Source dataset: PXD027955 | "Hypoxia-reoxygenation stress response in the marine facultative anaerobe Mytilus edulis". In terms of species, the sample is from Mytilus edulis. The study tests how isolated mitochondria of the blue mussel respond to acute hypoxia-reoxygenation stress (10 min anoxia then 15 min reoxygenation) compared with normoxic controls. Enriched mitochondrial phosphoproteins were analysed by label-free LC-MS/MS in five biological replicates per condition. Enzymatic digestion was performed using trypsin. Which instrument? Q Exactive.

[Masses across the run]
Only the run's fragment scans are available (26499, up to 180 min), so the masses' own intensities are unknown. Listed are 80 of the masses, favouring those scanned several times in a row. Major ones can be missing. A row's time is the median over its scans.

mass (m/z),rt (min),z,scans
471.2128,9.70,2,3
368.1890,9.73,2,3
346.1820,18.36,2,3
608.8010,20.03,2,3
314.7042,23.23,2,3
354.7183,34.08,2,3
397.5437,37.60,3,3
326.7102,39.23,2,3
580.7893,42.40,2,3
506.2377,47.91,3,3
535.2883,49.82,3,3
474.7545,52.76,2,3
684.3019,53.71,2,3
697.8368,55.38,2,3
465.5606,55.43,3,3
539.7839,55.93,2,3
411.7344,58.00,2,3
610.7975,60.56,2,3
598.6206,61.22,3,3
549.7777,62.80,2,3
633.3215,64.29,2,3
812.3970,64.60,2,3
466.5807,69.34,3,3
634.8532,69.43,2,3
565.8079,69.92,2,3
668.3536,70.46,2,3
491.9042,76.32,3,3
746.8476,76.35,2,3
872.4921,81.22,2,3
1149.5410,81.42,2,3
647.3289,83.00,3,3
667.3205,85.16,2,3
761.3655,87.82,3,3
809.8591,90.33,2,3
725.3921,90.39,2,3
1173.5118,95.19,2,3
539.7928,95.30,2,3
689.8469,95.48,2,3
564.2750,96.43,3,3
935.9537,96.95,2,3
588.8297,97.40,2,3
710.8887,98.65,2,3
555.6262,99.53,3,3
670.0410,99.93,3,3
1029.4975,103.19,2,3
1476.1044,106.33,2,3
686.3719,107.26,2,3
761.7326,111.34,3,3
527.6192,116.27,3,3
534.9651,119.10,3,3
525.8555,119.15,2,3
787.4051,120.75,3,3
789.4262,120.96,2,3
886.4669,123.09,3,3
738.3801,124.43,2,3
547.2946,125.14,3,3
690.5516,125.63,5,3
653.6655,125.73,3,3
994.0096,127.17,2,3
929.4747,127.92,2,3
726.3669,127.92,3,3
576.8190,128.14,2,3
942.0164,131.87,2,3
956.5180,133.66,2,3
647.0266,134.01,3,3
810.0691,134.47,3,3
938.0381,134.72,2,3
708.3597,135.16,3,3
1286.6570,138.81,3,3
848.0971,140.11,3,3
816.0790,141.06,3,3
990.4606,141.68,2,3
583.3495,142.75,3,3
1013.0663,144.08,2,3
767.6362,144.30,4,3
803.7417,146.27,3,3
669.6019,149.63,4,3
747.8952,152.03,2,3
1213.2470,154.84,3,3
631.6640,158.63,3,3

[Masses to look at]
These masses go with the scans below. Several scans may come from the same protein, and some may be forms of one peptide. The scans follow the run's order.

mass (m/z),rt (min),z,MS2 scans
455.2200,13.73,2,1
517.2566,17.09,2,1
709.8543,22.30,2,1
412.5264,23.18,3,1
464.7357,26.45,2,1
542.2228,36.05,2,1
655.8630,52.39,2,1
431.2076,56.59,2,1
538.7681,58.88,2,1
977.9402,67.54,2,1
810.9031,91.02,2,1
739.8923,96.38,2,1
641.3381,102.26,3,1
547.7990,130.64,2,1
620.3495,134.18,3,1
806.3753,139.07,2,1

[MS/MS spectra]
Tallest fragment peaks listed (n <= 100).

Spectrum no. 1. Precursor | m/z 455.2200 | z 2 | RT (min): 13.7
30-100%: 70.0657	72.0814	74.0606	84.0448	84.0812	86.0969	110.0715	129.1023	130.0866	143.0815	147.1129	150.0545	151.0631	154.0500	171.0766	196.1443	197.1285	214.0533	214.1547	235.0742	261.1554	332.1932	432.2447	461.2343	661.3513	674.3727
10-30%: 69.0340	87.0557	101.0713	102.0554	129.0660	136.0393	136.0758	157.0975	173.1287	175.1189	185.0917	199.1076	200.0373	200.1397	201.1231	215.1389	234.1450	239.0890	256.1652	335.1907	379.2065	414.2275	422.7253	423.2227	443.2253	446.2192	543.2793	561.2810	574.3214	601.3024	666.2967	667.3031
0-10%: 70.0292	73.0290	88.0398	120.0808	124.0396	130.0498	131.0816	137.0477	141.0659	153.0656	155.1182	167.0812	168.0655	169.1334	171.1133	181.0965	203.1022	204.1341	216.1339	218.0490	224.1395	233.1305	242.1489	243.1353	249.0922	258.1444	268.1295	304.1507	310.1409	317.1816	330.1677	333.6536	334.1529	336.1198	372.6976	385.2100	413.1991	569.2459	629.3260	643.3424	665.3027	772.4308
Proposed peptide: TM[+15.9949]SIEAGGK (0.99)
Fragment ions: 147.1129 -> y1; 204.1341 -> y2; 261.1554 -> y3; 332.1932 -> y4; 461.2343 -> y5; 574.3214 -> y6; 661.3513 -> y7; 249.0922 -> b2; 336.1198 -> b3; 129.1023 -> y1-H2O; 130.0866 -> y1-NH3; 443.2253 -> y5-H2O; 643.3424 -> y7-H2O; 185.0917 -> b2-CH4SO; 385.2100 -> b4-CH4SO; 74.0606 -> a1; 423.2227 -> parent-CH4SO^2; 446.2192 -> parent-H2O^2; 330.1677 -> int(SIE); 84.0448 -> E-H2O immonium; 84.0812 -> K-NH3 immonium; 86.0969 -> L/I immonium; 102.0554 -> E immonium

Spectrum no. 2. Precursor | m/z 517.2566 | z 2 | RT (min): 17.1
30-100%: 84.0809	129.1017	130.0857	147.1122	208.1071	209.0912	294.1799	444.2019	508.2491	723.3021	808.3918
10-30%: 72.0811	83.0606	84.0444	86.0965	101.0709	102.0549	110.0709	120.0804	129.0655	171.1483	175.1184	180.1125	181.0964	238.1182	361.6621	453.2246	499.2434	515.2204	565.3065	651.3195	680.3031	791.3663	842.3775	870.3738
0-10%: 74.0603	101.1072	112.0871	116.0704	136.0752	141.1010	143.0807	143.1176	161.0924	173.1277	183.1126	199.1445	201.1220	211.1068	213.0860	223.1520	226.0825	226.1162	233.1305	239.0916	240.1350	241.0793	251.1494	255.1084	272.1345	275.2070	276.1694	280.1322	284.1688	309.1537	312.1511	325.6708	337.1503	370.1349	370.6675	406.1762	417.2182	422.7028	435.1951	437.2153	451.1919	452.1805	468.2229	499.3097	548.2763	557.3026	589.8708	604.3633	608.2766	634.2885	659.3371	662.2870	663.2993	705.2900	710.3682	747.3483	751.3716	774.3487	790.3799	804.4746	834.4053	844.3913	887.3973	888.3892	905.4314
Proposed peptide: QPGADRDFK (0.99)
Fragment ions: 147.1122 -> y1; 294.1799 -> y2; 565.3065 -> y4; 751.3716 -> y6; 808.3918 -> y7; 453.2246 -> y8^2; 226.1162 -> b2; 370.6675 -> b7^2; 887.3973 -> b8; 444.2019 -> b8^2; 129.1017 -> y1-H2O; 130.0857 -> y1-NH3; 276.1694 -> y2-H2O; 548.2763 -> y4-NH3; 790.3799 -> y7-H2O; 791.3663 -> y7-NH3; 208.1071 -> b2-H2O; 209.0912 -> b2-NH3; 337.1503 -> b4-NH3; 451.1919 -> b5-H2O; 452.1805 -> b5-NH3; 608.2766 -> b6-NH3; 723.3021 -> b7-NH3; 361.6621 -> b7-H2O^2; 870.3738 -> b8-NH3; 435.1951 -> b8-H2O^2; 101.0709 -> a1; 508.2491 -> parent-H2O^2; 129.0655 -> int(GA); 272.1345 -> int(DR); 84.0444 -> Q-NH3 immonium; 84.0809 -> K-NH3 immonium; 101.1072 -> K immonium; 112.0871 -> R-NH3 immonium; 120.0804 -> F immonium

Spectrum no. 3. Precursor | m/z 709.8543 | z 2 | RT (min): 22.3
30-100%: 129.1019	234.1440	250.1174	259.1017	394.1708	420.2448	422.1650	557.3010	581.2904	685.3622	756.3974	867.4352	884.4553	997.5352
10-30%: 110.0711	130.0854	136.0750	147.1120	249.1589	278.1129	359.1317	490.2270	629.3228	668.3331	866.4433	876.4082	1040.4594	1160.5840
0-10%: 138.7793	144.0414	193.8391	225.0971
Proposed peptide: GSNYIQAQHSVSK (0.99)
Fragment ions: 147.1120 -> y1; 234.1440 -> y2; 420.2448 -> y4; 557.3010 -> y5; 685.3622 -> y6; 756.3974 -> y7; 884.4553 -> y8; 997.5352 -> y9; 259.1017 -> b3; 422.1650 -> b4; 129.1019 -> y1-H2O; 130.0854 -> y1-NH3; 668.3331 -> y6-NH3; 866.4433 -> y8-H2O; 867.4352 -> y8-NH3; 394.1708 -> a4; 225.0971 -> int(HS); 250.1174 -> int(NY-CO); 278.1129 -> int(NY); 110.0711 -> H immonium; 136.0750 -> Y immonium

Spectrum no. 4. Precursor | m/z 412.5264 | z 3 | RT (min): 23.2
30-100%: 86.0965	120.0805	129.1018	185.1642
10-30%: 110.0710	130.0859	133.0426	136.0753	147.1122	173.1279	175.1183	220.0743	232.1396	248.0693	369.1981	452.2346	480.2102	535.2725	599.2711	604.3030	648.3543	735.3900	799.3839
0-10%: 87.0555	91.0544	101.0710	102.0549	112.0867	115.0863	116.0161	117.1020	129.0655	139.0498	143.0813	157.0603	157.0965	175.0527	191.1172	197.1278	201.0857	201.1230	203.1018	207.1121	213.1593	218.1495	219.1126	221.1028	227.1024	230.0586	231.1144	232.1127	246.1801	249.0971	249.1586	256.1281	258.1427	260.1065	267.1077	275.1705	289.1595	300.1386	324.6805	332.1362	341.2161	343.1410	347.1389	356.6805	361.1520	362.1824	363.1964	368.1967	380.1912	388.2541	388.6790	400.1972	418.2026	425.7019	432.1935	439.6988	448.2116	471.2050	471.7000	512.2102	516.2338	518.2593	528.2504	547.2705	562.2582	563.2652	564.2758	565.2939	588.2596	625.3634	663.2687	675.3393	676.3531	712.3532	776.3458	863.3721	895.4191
Proposed peptide: LVC[+57.0215]SLM[+15.9949]M[+15.9949]HGR (0.99)
Fragment ions: 175.1183 -> y1; 232.1396 -> y2; 369.1981 -> y3; 516.2338 -> y4; 663.2687 -> y5; 332.1362 -> y5^2; 776.3458 -> y6; 388.6790 -> y6^2; 432.1935 -> y7^2; 512.2102 -> y8^2; 213.1593 -> b2; 452.2346 -> y4-CH4SO; 599.2711 -> y5-CH4SO; 300.1386 -> y5-CH4SO^2; 712.3532 -> y6-CH4SO; 356.6805 -> y6-CH4SO^2; 799.3839 -> y7-CH4SO; 400.1972 -> y7-CH4SO^2; 480.2102 -> y8-CH4SO^2; 185.1642 -> a2; 343.1410 -> int(C[+57.0215]SL-H2O); 347.1389 -> int(VC[+57.0215]S); 361.1520 -> int(C[+57.0215]SL); 86.0965 -> L/I immonium; 110.0710 -> H immonium; 112.0867 -> R-NH3 immonium; 133.0426 -> C(cam) immonium

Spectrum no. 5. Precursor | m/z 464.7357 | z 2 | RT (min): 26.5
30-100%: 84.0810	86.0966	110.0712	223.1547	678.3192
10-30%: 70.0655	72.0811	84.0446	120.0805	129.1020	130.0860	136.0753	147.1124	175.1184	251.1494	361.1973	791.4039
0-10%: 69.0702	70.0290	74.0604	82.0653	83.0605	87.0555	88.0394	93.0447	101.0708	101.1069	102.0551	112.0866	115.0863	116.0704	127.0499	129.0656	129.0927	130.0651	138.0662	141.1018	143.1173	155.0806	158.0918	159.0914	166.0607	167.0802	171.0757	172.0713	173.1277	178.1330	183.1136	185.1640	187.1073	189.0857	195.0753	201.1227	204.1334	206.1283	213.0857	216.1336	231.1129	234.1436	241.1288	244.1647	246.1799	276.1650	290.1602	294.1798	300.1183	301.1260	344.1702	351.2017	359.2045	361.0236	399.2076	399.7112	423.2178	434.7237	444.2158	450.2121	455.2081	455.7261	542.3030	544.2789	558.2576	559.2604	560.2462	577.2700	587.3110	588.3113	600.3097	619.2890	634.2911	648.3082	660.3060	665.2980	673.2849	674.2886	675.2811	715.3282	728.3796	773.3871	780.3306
Proposed peptide: HLTSEWR (0.98)
Fragment ions: 175.1184 -> y1; 361.1973 -> y2; 577.2700 -> y4; 678.3192 -> y5; 791.4039 -> y6; 251.1494 -> b2; 158.0918 -> y1-NH3; 344.1702 -> y2-NH3; 559.2604 -> y4-H2O; 560.2462 -> y4-NH3; 660.3060 -> y5-H2O; 773.3871 -> y6-H2O; 223.1547 -> a2; 455.7261 -> parent-H2O^2; 171.0757 -> int(TS-H2O); 189.0857 -> int(TS); 74.0604 -> T immonium; 84.0446 -> E-H2O immonium; 86.0966 -> L/I immonium; 102.0551 -> E immonium; 110.0712 -> H immonium; 112.0866 -> R-NH3 immonium; 159.0914 -> W immonium

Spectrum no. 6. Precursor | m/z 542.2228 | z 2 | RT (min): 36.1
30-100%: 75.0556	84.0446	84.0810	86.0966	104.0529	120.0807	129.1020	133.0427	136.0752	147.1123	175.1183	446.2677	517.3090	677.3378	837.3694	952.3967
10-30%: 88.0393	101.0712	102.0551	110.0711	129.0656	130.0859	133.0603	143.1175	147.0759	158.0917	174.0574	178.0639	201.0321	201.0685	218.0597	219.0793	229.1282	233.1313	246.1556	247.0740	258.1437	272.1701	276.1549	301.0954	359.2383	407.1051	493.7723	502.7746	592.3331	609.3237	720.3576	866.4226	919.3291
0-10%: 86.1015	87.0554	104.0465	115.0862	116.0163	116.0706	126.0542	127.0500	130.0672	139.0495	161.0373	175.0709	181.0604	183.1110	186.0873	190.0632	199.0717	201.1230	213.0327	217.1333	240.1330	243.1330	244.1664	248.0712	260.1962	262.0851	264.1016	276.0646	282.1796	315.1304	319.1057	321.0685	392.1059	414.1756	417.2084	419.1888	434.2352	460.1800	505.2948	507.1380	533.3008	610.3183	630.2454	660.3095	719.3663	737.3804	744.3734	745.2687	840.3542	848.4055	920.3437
Proposed peptide: MDC[+57.0215]C[+57.0215]ASIAR (0.99)
Fragment ions: 175.1183 -> y1; 246.1556 -> y2; 359.2383 -> y3; 446.2677 -> y4; 517.3090 -> y5; 677.3378 -> y6; 837.3694 -> y7; 419.1888 -> y7^2; 952.3967 -> y8; 247.0740 -> b2; 407.1051 -> b3; 158.0917 -> y1-NH3; 229.1282 -> y2-NH3; 660.3095 -> y6-NH3; 219.0793 -> a2; 183.1110 -> int(SI-H2O); 201.1230 -> int(SI); 248.0712 -> int(DC[+57.0215]-CO); 276.0646 -> int(DC[+57.0215]); 301.0954 -> int(C[+57.0215]AS-H2O); 319.1057 -> int(C[+57.0215]AS); 321.0685 -> int(C[+57.0215]C[+57.0215]); 392.1059 -> int(C[+57.0215]C[+57.0215]A); 86.0966 -> L/I immonium; 88.0393 -> D immonium; 104.0529 -> M immonium; 133.0427 -> C(cam) immonium

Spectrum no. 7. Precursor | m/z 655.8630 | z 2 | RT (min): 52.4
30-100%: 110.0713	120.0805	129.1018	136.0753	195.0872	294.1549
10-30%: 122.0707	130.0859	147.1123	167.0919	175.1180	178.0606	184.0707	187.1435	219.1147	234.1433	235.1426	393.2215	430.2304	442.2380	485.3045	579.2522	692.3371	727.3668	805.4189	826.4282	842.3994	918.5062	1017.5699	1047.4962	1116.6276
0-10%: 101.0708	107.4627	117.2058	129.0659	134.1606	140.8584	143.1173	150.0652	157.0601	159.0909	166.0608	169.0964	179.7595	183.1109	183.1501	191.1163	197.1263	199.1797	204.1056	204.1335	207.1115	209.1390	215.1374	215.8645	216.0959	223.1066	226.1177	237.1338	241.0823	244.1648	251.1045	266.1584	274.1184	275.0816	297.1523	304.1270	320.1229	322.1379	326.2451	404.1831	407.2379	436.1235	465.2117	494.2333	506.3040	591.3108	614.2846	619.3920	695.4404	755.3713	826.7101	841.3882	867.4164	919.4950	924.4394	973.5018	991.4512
Proposed peptide: LTFLGC[+57.0215]IIVM[+15.9949]K (0.95)
Fragment ions: 147.1123 -> y1; 393.2215 -> y3; 506.3040 -> y4; 619.3920 -> y5; 215.1374 -> b2; 692.3371 -> b6; 805.4189 -> b7; 918.5062 -> b8; 1017.5699 -> b9; 129.1018 -> y1-H2O; 130.0859 -> y1-NH3; 197.1263 -> b2-H2O; 187.1435 -> a2; 120.0805 -> F immonium

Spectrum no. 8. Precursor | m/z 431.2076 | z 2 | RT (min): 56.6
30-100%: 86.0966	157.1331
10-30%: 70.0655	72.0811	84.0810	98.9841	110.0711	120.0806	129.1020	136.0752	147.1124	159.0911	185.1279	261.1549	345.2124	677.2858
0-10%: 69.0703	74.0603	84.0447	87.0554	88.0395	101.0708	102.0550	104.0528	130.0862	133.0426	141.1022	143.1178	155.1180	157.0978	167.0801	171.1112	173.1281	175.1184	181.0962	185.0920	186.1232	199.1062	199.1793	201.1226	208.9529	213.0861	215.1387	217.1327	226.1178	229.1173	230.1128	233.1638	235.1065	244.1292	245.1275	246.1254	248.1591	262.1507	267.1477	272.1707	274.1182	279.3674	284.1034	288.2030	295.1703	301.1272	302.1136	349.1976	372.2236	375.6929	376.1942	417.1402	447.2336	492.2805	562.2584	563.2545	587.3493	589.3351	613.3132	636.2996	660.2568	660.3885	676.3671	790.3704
Proposed peptide: ALDDWNK (0.99)
Fragment ions: 147.1124 -> y1; 261.1549 -> y2; 447.2336 -> y3; 562.2584 -> y4; 677.2858 -> y5; 790.3704 -> y6; 185.1279 -> b2; 129.1020 -> y1-H2O; 130.0862 -> y1-NH3; 244.1292 -> y2-NH3; 660.2568 -> y5-NH3; 157.1331 -> a2; 201.1226 -> int(LD-CO); 229.1173 -> int(LD); 274.1182 -> int(DW-CO); 301.1272 -> int(WN); 302.1136 -> int(DW); 417.1402 -> int(DDW); 84.0810 -> K-NH3 immonium; 86.0966 -> L/I immonium; 87.0554 -> N immonium; 88.0395 -> D immonium; 159.0911 -> W immonium

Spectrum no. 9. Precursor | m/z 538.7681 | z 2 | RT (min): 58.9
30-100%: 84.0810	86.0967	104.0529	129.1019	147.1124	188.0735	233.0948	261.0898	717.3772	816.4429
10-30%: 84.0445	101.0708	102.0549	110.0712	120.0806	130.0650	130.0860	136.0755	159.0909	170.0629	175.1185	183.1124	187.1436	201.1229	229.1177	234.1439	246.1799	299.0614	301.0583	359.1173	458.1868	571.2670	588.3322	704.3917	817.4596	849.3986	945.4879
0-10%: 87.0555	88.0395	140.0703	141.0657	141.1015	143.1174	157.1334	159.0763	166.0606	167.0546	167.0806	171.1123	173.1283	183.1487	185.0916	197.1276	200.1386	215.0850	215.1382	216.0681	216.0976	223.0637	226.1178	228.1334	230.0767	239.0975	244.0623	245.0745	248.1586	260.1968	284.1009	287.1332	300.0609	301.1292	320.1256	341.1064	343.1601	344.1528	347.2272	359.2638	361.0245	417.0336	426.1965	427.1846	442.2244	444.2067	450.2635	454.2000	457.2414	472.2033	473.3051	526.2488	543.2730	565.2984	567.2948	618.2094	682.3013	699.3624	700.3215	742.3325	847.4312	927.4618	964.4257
Proposed peptide: MEVEDNIVK (0.99)
Fragment ions: 147.1124 -> y1; 246.1799 -> y2; 359.2638 -> y3; 473.3051 -> y4; 588.3322 -> y5; 717.3772 -> y6; 816.4429 -> y7; 945.4879 -> y8; 261.0898 -> b2; 129.1019 -> y1-H2O; 130.0860 -> y1-NH3; 699.3624 -> y6-H2O; 233.0948 -> a2; 200.1386 -> int(NI-CO); 201.1229 -> int(EV-CO); 228.1334 -> int(NI); 229.1177 -> int(EV); 230.0767 -> int(DN); 245.0745 -> int(ED); 341.1064 -> int(EDN-H2O); 343.1601 -> int(DNI); 359.1173 -> int(EDN); 442.2244 -> int(DNIV); 458.1868 -> int(VEDN); 472.2033 -> int(EDNI); 84.0445 -> E-H2O immonium; 84.0810 -> K-NH3 immonium; 86.0967 -> L/I immonium; 87.0555 -> N immonium; 88.0395 -> D immonium; 102.0549 -> E immonium; 104.0529 -> M immonium

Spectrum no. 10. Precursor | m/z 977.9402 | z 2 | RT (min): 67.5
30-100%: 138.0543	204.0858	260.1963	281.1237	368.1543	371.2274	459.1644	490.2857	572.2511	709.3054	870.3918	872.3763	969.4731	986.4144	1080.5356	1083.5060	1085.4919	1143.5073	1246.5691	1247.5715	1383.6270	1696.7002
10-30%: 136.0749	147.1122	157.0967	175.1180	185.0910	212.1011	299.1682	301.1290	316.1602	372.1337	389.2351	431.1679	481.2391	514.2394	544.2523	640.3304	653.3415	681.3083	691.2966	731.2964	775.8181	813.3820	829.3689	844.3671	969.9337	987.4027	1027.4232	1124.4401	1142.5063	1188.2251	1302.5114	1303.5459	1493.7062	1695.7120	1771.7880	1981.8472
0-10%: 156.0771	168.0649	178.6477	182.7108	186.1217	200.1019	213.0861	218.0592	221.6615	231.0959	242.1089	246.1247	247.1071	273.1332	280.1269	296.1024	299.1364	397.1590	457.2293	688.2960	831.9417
Proposed peptide: SPNC[+57.0215]IHYNVGC[+57.0215]YTELK (0.99)
Fragment ions: 147.1122 -> y1; 260.1963 -> y2; 389.2351 -> y3; 490.2857 -> y4; 653.3415 -> y5; 813.3820 -> y6; 870.3918 -> y7; 969.4731 -> y8; 1083.5060 -> y9; 1246.5691 -> y10; 1383.6270 -> y11; 185.0910 -> b2; 299.1364 -> b3; 459.1644 -> b4; 572.2511 -> b5; 709.3054 -> b6; 872.3763 -> b7; 986.4144 -> b8; 1085.4919 -> b9; 1142.5063 -> b10; 1302.5114 -> b11; 1695.7120 -> b14; 371.2274 -> y3-H2O; 281.1237 -> b3-H2O; 691.2966 -> b6-H2O; 157.0967 -> a2; 431.1679 -> a4; 544.2523 -> a5; 681.3083 -> a6; 212.1011 -> int(PN); 213.0861 -> int(TE-H2O); 218.0592 -> int(GC[+57.0215]); 231.0959 -> int(TE); 273.1332 -> int(HY-CO); 301.1290 -> int(HY); 372.1337 -> int(PNC[+57.0215]); 514.2394 -> int(HYNV); 136.0749 -> Y immonium; 1247.5715 -> y10 13C

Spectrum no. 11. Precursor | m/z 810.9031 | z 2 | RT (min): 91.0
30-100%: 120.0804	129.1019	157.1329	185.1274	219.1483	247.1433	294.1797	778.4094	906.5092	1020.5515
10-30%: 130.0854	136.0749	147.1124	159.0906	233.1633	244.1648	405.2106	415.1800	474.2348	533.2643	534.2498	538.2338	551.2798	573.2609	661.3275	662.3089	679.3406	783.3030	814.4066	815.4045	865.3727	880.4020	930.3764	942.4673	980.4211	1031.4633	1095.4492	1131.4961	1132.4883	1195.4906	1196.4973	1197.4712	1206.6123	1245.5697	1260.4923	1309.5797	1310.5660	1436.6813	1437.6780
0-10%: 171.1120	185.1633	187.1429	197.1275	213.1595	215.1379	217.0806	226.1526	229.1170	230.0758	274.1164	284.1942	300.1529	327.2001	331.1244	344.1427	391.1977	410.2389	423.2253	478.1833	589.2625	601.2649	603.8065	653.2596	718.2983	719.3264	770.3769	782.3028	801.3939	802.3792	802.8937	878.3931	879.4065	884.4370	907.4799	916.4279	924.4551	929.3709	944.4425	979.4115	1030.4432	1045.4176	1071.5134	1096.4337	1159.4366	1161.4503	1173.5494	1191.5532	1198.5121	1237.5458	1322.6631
Compared with scan 8, this peptide measures about 759.39 Da heavier. Recurring here: scan 8's b2 and y1. Moved by the same mass: scan 8's y2 to 1020.5515 (y8 here), y3 to 1206.6123 (y9 here), y5 to 1436.6813 (y11 here).
Proposed peptide: ALDDWNKVQQEFK (0.99)
Fragment ions: 147.1124 -> y1; 294.1797 -> y2; 423.2253 -> y3; 551.2798 -> y4; 679.3406 -> y5; 778.4094 -> y6; 906.5092 -> y7; 1020.5515 -> y8; 1206.6123 -> y9; 603.8065 -> y9^2; 661.3275 -> y10^2; 1436.6813 -> y11; 185.1274 -> b2; 300.1529 -> b3; 415.1800 -> b4; 601.2649 -> b5; 942.4673 -> b8; 129.1019 -> y1-H2O; 130.0854 -> y1-NH3; 405.2106 -> y3-H2O; 533.2643 -> y4-H2O; 534.2498 -> y4-NH3; 662.3089 -> y5-NH3; 924.4551 -> b8-H2O; 157.1329 -> a2; 573.2609 -> a5; 802.3792 -> parent-NH3^2; 344.1427 -> int(LDD); 120.0804 -> F immonium; 159.0906 -> W immonium; 1437.6780 -> y11 13C
Apparently also in the isolation window: VFITDNFEDM[+15.9949]M[+15.9949]PK, charge 2, m/z 809.86; its peaks: 244.1648 -> y2; 247.1433 -> b2; 391.1977 -> y3; 538.2338 -> y4; 653.2596 -> y5; 782.3028 -> y6; 929.3709 -> y7

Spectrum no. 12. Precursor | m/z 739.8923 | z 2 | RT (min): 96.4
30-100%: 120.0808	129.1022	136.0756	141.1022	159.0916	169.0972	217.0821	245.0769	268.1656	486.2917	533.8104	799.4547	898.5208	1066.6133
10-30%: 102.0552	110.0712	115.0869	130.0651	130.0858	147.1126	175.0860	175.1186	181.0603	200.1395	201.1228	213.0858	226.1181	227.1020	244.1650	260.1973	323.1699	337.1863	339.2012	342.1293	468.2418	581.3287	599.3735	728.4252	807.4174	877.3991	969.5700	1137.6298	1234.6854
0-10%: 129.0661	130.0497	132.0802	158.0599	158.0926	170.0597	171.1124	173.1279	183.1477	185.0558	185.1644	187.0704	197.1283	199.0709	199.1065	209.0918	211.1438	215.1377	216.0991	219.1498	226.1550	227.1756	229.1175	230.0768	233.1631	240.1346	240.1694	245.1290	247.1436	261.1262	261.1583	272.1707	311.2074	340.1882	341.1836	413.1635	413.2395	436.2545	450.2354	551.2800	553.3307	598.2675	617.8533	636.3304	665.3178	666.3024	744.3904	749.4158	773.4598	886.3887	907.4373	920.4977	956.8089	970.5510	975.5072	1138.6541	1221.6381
Proposed peptide: DEPAPAVAELPEIK (0.99)
Fragment ions: 147.1126 -> y1; 260.1973 -> y2; 486.2917 -> y4; 599.3735 -> y5; 728.4252 -> y6; 799.4547 -> y7; 898.5208 -> y8; 969.5700 -> y9; 1066.6133 -> y10; 533.8104 -> y10^2; 1234.6854 -> y12; 617.8533 -> y12^2; 245.0769 -> b2; 342.1293 -> b3; 413.1635 -> b4; 129.1022 -> y1-H2O; 130.0858 -> y1-NH3; 217.0821 -> a2; 240.1346 -> int(APA); 268.1656 -> int(PAV); 337.1863 -> int(PAPA); 339.2012 -> int(APAV); 340.1882 -> int(ELP); 413.2395 -> int(VAEL); 436.2545 -> int(PAPAV); 468.2418 -> int(PAVAE); 581.3287 -> int(PAVAEL); 102.0552 -> E immonium

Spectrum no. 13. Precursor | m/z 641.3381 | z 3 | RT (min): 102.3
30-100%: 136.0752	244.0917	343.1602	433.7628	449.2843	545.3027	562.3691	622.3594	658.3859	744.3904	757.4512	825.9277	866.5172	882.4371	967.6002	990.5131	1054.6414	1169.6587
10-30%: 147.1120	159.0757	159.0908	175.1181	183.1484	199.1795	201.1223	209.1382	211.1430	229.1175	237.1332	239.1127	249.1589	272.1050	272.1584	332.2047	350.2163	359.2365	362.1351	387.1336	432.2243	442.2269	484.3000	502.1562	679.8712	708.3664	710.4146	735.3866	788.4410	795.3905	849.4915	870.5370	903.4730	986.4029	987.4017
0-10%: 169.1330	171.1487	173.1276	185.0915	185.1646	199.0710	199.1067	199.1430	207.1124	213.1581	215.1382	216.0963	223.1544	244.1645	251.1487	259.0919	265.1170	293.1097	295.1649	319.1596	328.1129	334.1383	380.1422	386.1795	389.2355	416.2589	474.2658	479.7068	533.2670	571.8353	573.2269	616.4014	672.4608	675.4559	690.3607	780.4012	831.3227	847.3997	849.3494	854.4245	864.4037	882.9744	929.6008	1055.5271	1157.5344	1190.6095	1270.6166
Proposed peptide: SALYEDTYIPEVIRPR (0.99)
Fragment ions: 175.1181 -> y1; 866.5172 -> y7; 433.7628 -> y7^2; 571.8353 -> y9^2; 622.3594 -> y10^2; 679.8712 -> y11^2; 744.3904 -> y12^2; 159.0757 -> b2; 272.1584 -> b3; 849.4915 -> y7-NH3; 735.3866 -> y12-H2O^2; 244.1645 -> a3; 362.1351 -> int(DTY-H2O); 380.1422 -> int(DTY); 136.0752 -> Y immonium

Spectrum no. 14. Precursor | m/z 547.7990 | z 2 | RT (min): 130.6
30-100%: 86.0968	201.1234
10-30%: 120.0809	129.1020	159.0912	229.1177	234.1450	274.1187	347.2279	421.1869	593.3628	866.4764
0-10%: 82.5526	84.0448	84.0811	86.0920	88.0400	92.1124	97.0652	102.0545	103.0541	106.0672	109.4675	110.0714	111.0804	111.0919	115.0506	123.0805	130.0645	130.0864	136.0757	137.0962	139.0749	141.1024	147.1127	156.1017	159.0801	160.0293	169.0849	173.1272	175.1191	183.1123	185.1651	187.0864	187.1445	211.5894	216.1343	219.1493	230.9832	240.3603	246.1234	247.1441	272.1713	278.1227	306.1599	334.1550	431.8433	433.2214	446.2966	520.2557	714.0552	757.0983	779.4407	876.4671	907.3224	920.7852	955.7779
Proposed peptide: DLSWFVISK (0.99)
Fragment ions: 147.1127 -> y1; 234.1450 -> y2; 347.2279 -> y3; 446.2966 -> y4; 593.3628 -> y5; 779.4407 -> y6; 866.4764 -> y7; 229.1177 -> b2; 129.1020 -> y1-H2O; 130.0864 -> y1-NH3; 216.1343 -> y2-H2O; 88.0400 -> a1; 201.1234 -> a2; 219.1493 -> int(FV-CO); 246.1234 -> int(SW-CO); 247.1441 -> int(FV); 274.1187 -> int(SW); 306.1599 -> int(WF-CO); 334.1550 -> int(WF); 421.1869 -> int(SWF); 433.2214 -> int(WFV); 520.2557 -> int(SWFV); 84.0811 -> K-NH3 immonium; 86.0968 -> L/I immonium; 120.0809 -> F immonium; 159.0912 -> W immonium

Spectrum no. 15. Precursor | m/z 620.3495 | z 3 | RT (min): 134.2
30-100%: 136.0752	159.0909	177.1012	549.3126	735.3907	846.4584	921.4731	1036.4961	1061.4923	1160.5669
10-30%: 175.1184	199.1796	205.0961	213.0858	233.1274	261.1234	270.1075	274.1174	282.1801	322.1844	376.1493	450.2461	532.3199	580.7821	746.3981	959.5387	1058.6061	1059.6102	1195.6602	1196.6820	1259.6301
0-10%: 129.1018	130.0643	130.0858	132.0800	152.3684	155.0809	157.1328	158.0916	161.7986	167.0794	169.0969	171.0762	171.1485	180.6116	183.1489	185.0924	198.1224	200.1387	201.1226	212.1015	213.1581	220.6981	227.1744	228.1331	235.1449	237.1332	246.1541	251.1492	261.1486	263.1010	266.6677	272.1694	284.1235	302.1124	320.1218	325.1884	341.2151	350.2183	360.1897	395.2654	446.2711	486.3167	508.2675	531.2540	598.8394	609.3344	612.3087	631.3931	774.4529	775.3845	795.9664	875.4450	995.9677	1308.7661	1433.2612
Proposed peptide: GPDPAIIHVLPQIWFR (0.99)
Fragment ions: 175.1184 -> y1; 322.1844 -> y2; 508.2675 -> y3; 846.4584 -> y6; 959.5387 -> y7; 1058.6061 -> y8; 1195.6602 -> y9; 1308.7661 -> y10; 155.0809 -> b2; 270.1075 -> b3; 158.0916 -> y1-NH3; 159.0909 -> W immonium; 1059.6102 -> y8 13C

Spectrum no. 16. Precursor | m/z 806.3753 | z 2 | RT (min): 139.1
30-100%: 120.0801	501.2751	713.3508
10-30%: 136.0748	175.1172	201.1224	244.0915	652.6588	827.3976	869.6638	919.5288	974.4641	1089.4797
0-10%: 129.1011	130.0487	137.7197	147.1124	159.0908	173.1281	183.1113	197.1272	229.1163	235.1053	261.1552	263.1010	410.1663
Proposed peptide: IDFFDFNPDPTQR (0.99)
Fragment ions: 175.1172 -> y1; 501.2751 -> y4; 713.3508 -> y6; 827.3976 -> y7; 974.4641 -> y8; 1089.4797 -> y9; 229.1163 -> b2; 201.1224 -> a2; 235.1053 -> int(DF-CO); 263.1010 -> int(DF); 410.1663 -> int(DFF); 120.0801 -> F immonium

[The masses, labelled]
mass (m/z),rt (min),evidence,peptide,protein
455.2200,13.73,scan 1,TM[+15.9949]SIEAGGK,E1.3.3.6 (A0A8S3Q1E4)
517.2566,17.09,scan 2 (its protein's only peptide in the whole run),QPGADRDFK,Uncharacterized protein (A0A8S3T8K3) (rests on one peptide)
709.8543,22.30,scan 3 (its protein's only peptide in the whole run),GSNYIQAQHSVSK,PIK3CA_B_D (A0A8S3V4B9) (rests on one peptide)
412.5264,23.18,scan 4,LVC[+57.0215]SLM[+15.9949]M[+15.9949]HGR,RP-S5e (A0A8S3STG6)
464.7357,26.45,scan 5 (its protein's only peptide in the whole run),HLTSEWR,MTOR-associated protein MEAK7 (A0A8S3QRC8) (rests on one peptide)
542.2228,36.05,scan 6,MDC[+57.0215]C[+57.0215]ASIAR,Tetraspanin (A0A8S3V7D8)
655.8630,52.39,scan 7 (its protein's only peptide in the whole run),LTFLGC[+57.0215]IIVM[+15.9949]K,"Thioredoxin-related transmembrane protein 2-B,Thioredoxin-related transmembrane protein 2 homolog,Thioredoxin-related transmembrane protein 2 (A0A8S3SD94) (rests on one peptide)"
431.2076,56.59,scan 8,ALDDWNK,Tetraspanin (A0A8S3TXL2)
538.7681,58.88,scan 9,MEVEDNIVK,Tetraspanin (A0A8S3V7D8)
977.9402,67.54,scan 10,SPNC[+57.0215]IHYNVGC[+57.0215]YTELK,Tetraspanin (A0A8S3TXL2)
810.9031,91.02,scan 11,ALDDWNKVQQEFK,Tetraspanin (A0A8S3TXL2)
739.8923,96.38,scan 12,DEPAPAVAELPEIK,RP-S5e (A0A8S3STG6)
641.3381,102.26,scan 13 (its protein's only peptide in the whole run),SALYEDTYIPEVIRPR,Uncharacterized protein (A0A8S3QCA1) (rests on one peptide)
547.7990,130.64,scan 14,DLSWFVISK,E1.3.3.6 (A0A8S3Q1E4)
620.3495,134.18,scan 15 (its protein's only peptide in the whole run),GPDPAIIHVLPQIWFR,Uncharacterized protein YMR196W (A0A8S3RWA2) (rests on one peptide)
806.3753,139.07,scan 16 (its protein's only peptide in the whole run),IDFFDFNPDPTQR,SLC5A6 (A0A8S3R338) (rests on one peptide)

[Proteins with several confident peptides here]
- Scans 1 and 14: 2 peptides of E1.3.3.6 (MEDL_4434, A0A8S3Q1E4). These scans cover residues 250-267 of its 330 residues.
- Scans 4 and 12: 2 peptides of RP-S5e (MEDL_35216, A0A8S3STG6). These scans cover residues 6-19 and 73-82 of its 205 residues.
- Scans 6 and 9: 2 peptides of Tetraspanin (MEDL_65061, A0A8S3V7D8). These scans cover residues 1-9 and 114-122 of its 257 residues.
- Scans 8, 10 and 11: 3 peptides of Tetraspanin (MEDL_50794, A0A8S3TXL2). These scans cover residues 127-139 and 168-183 of its 225 residues.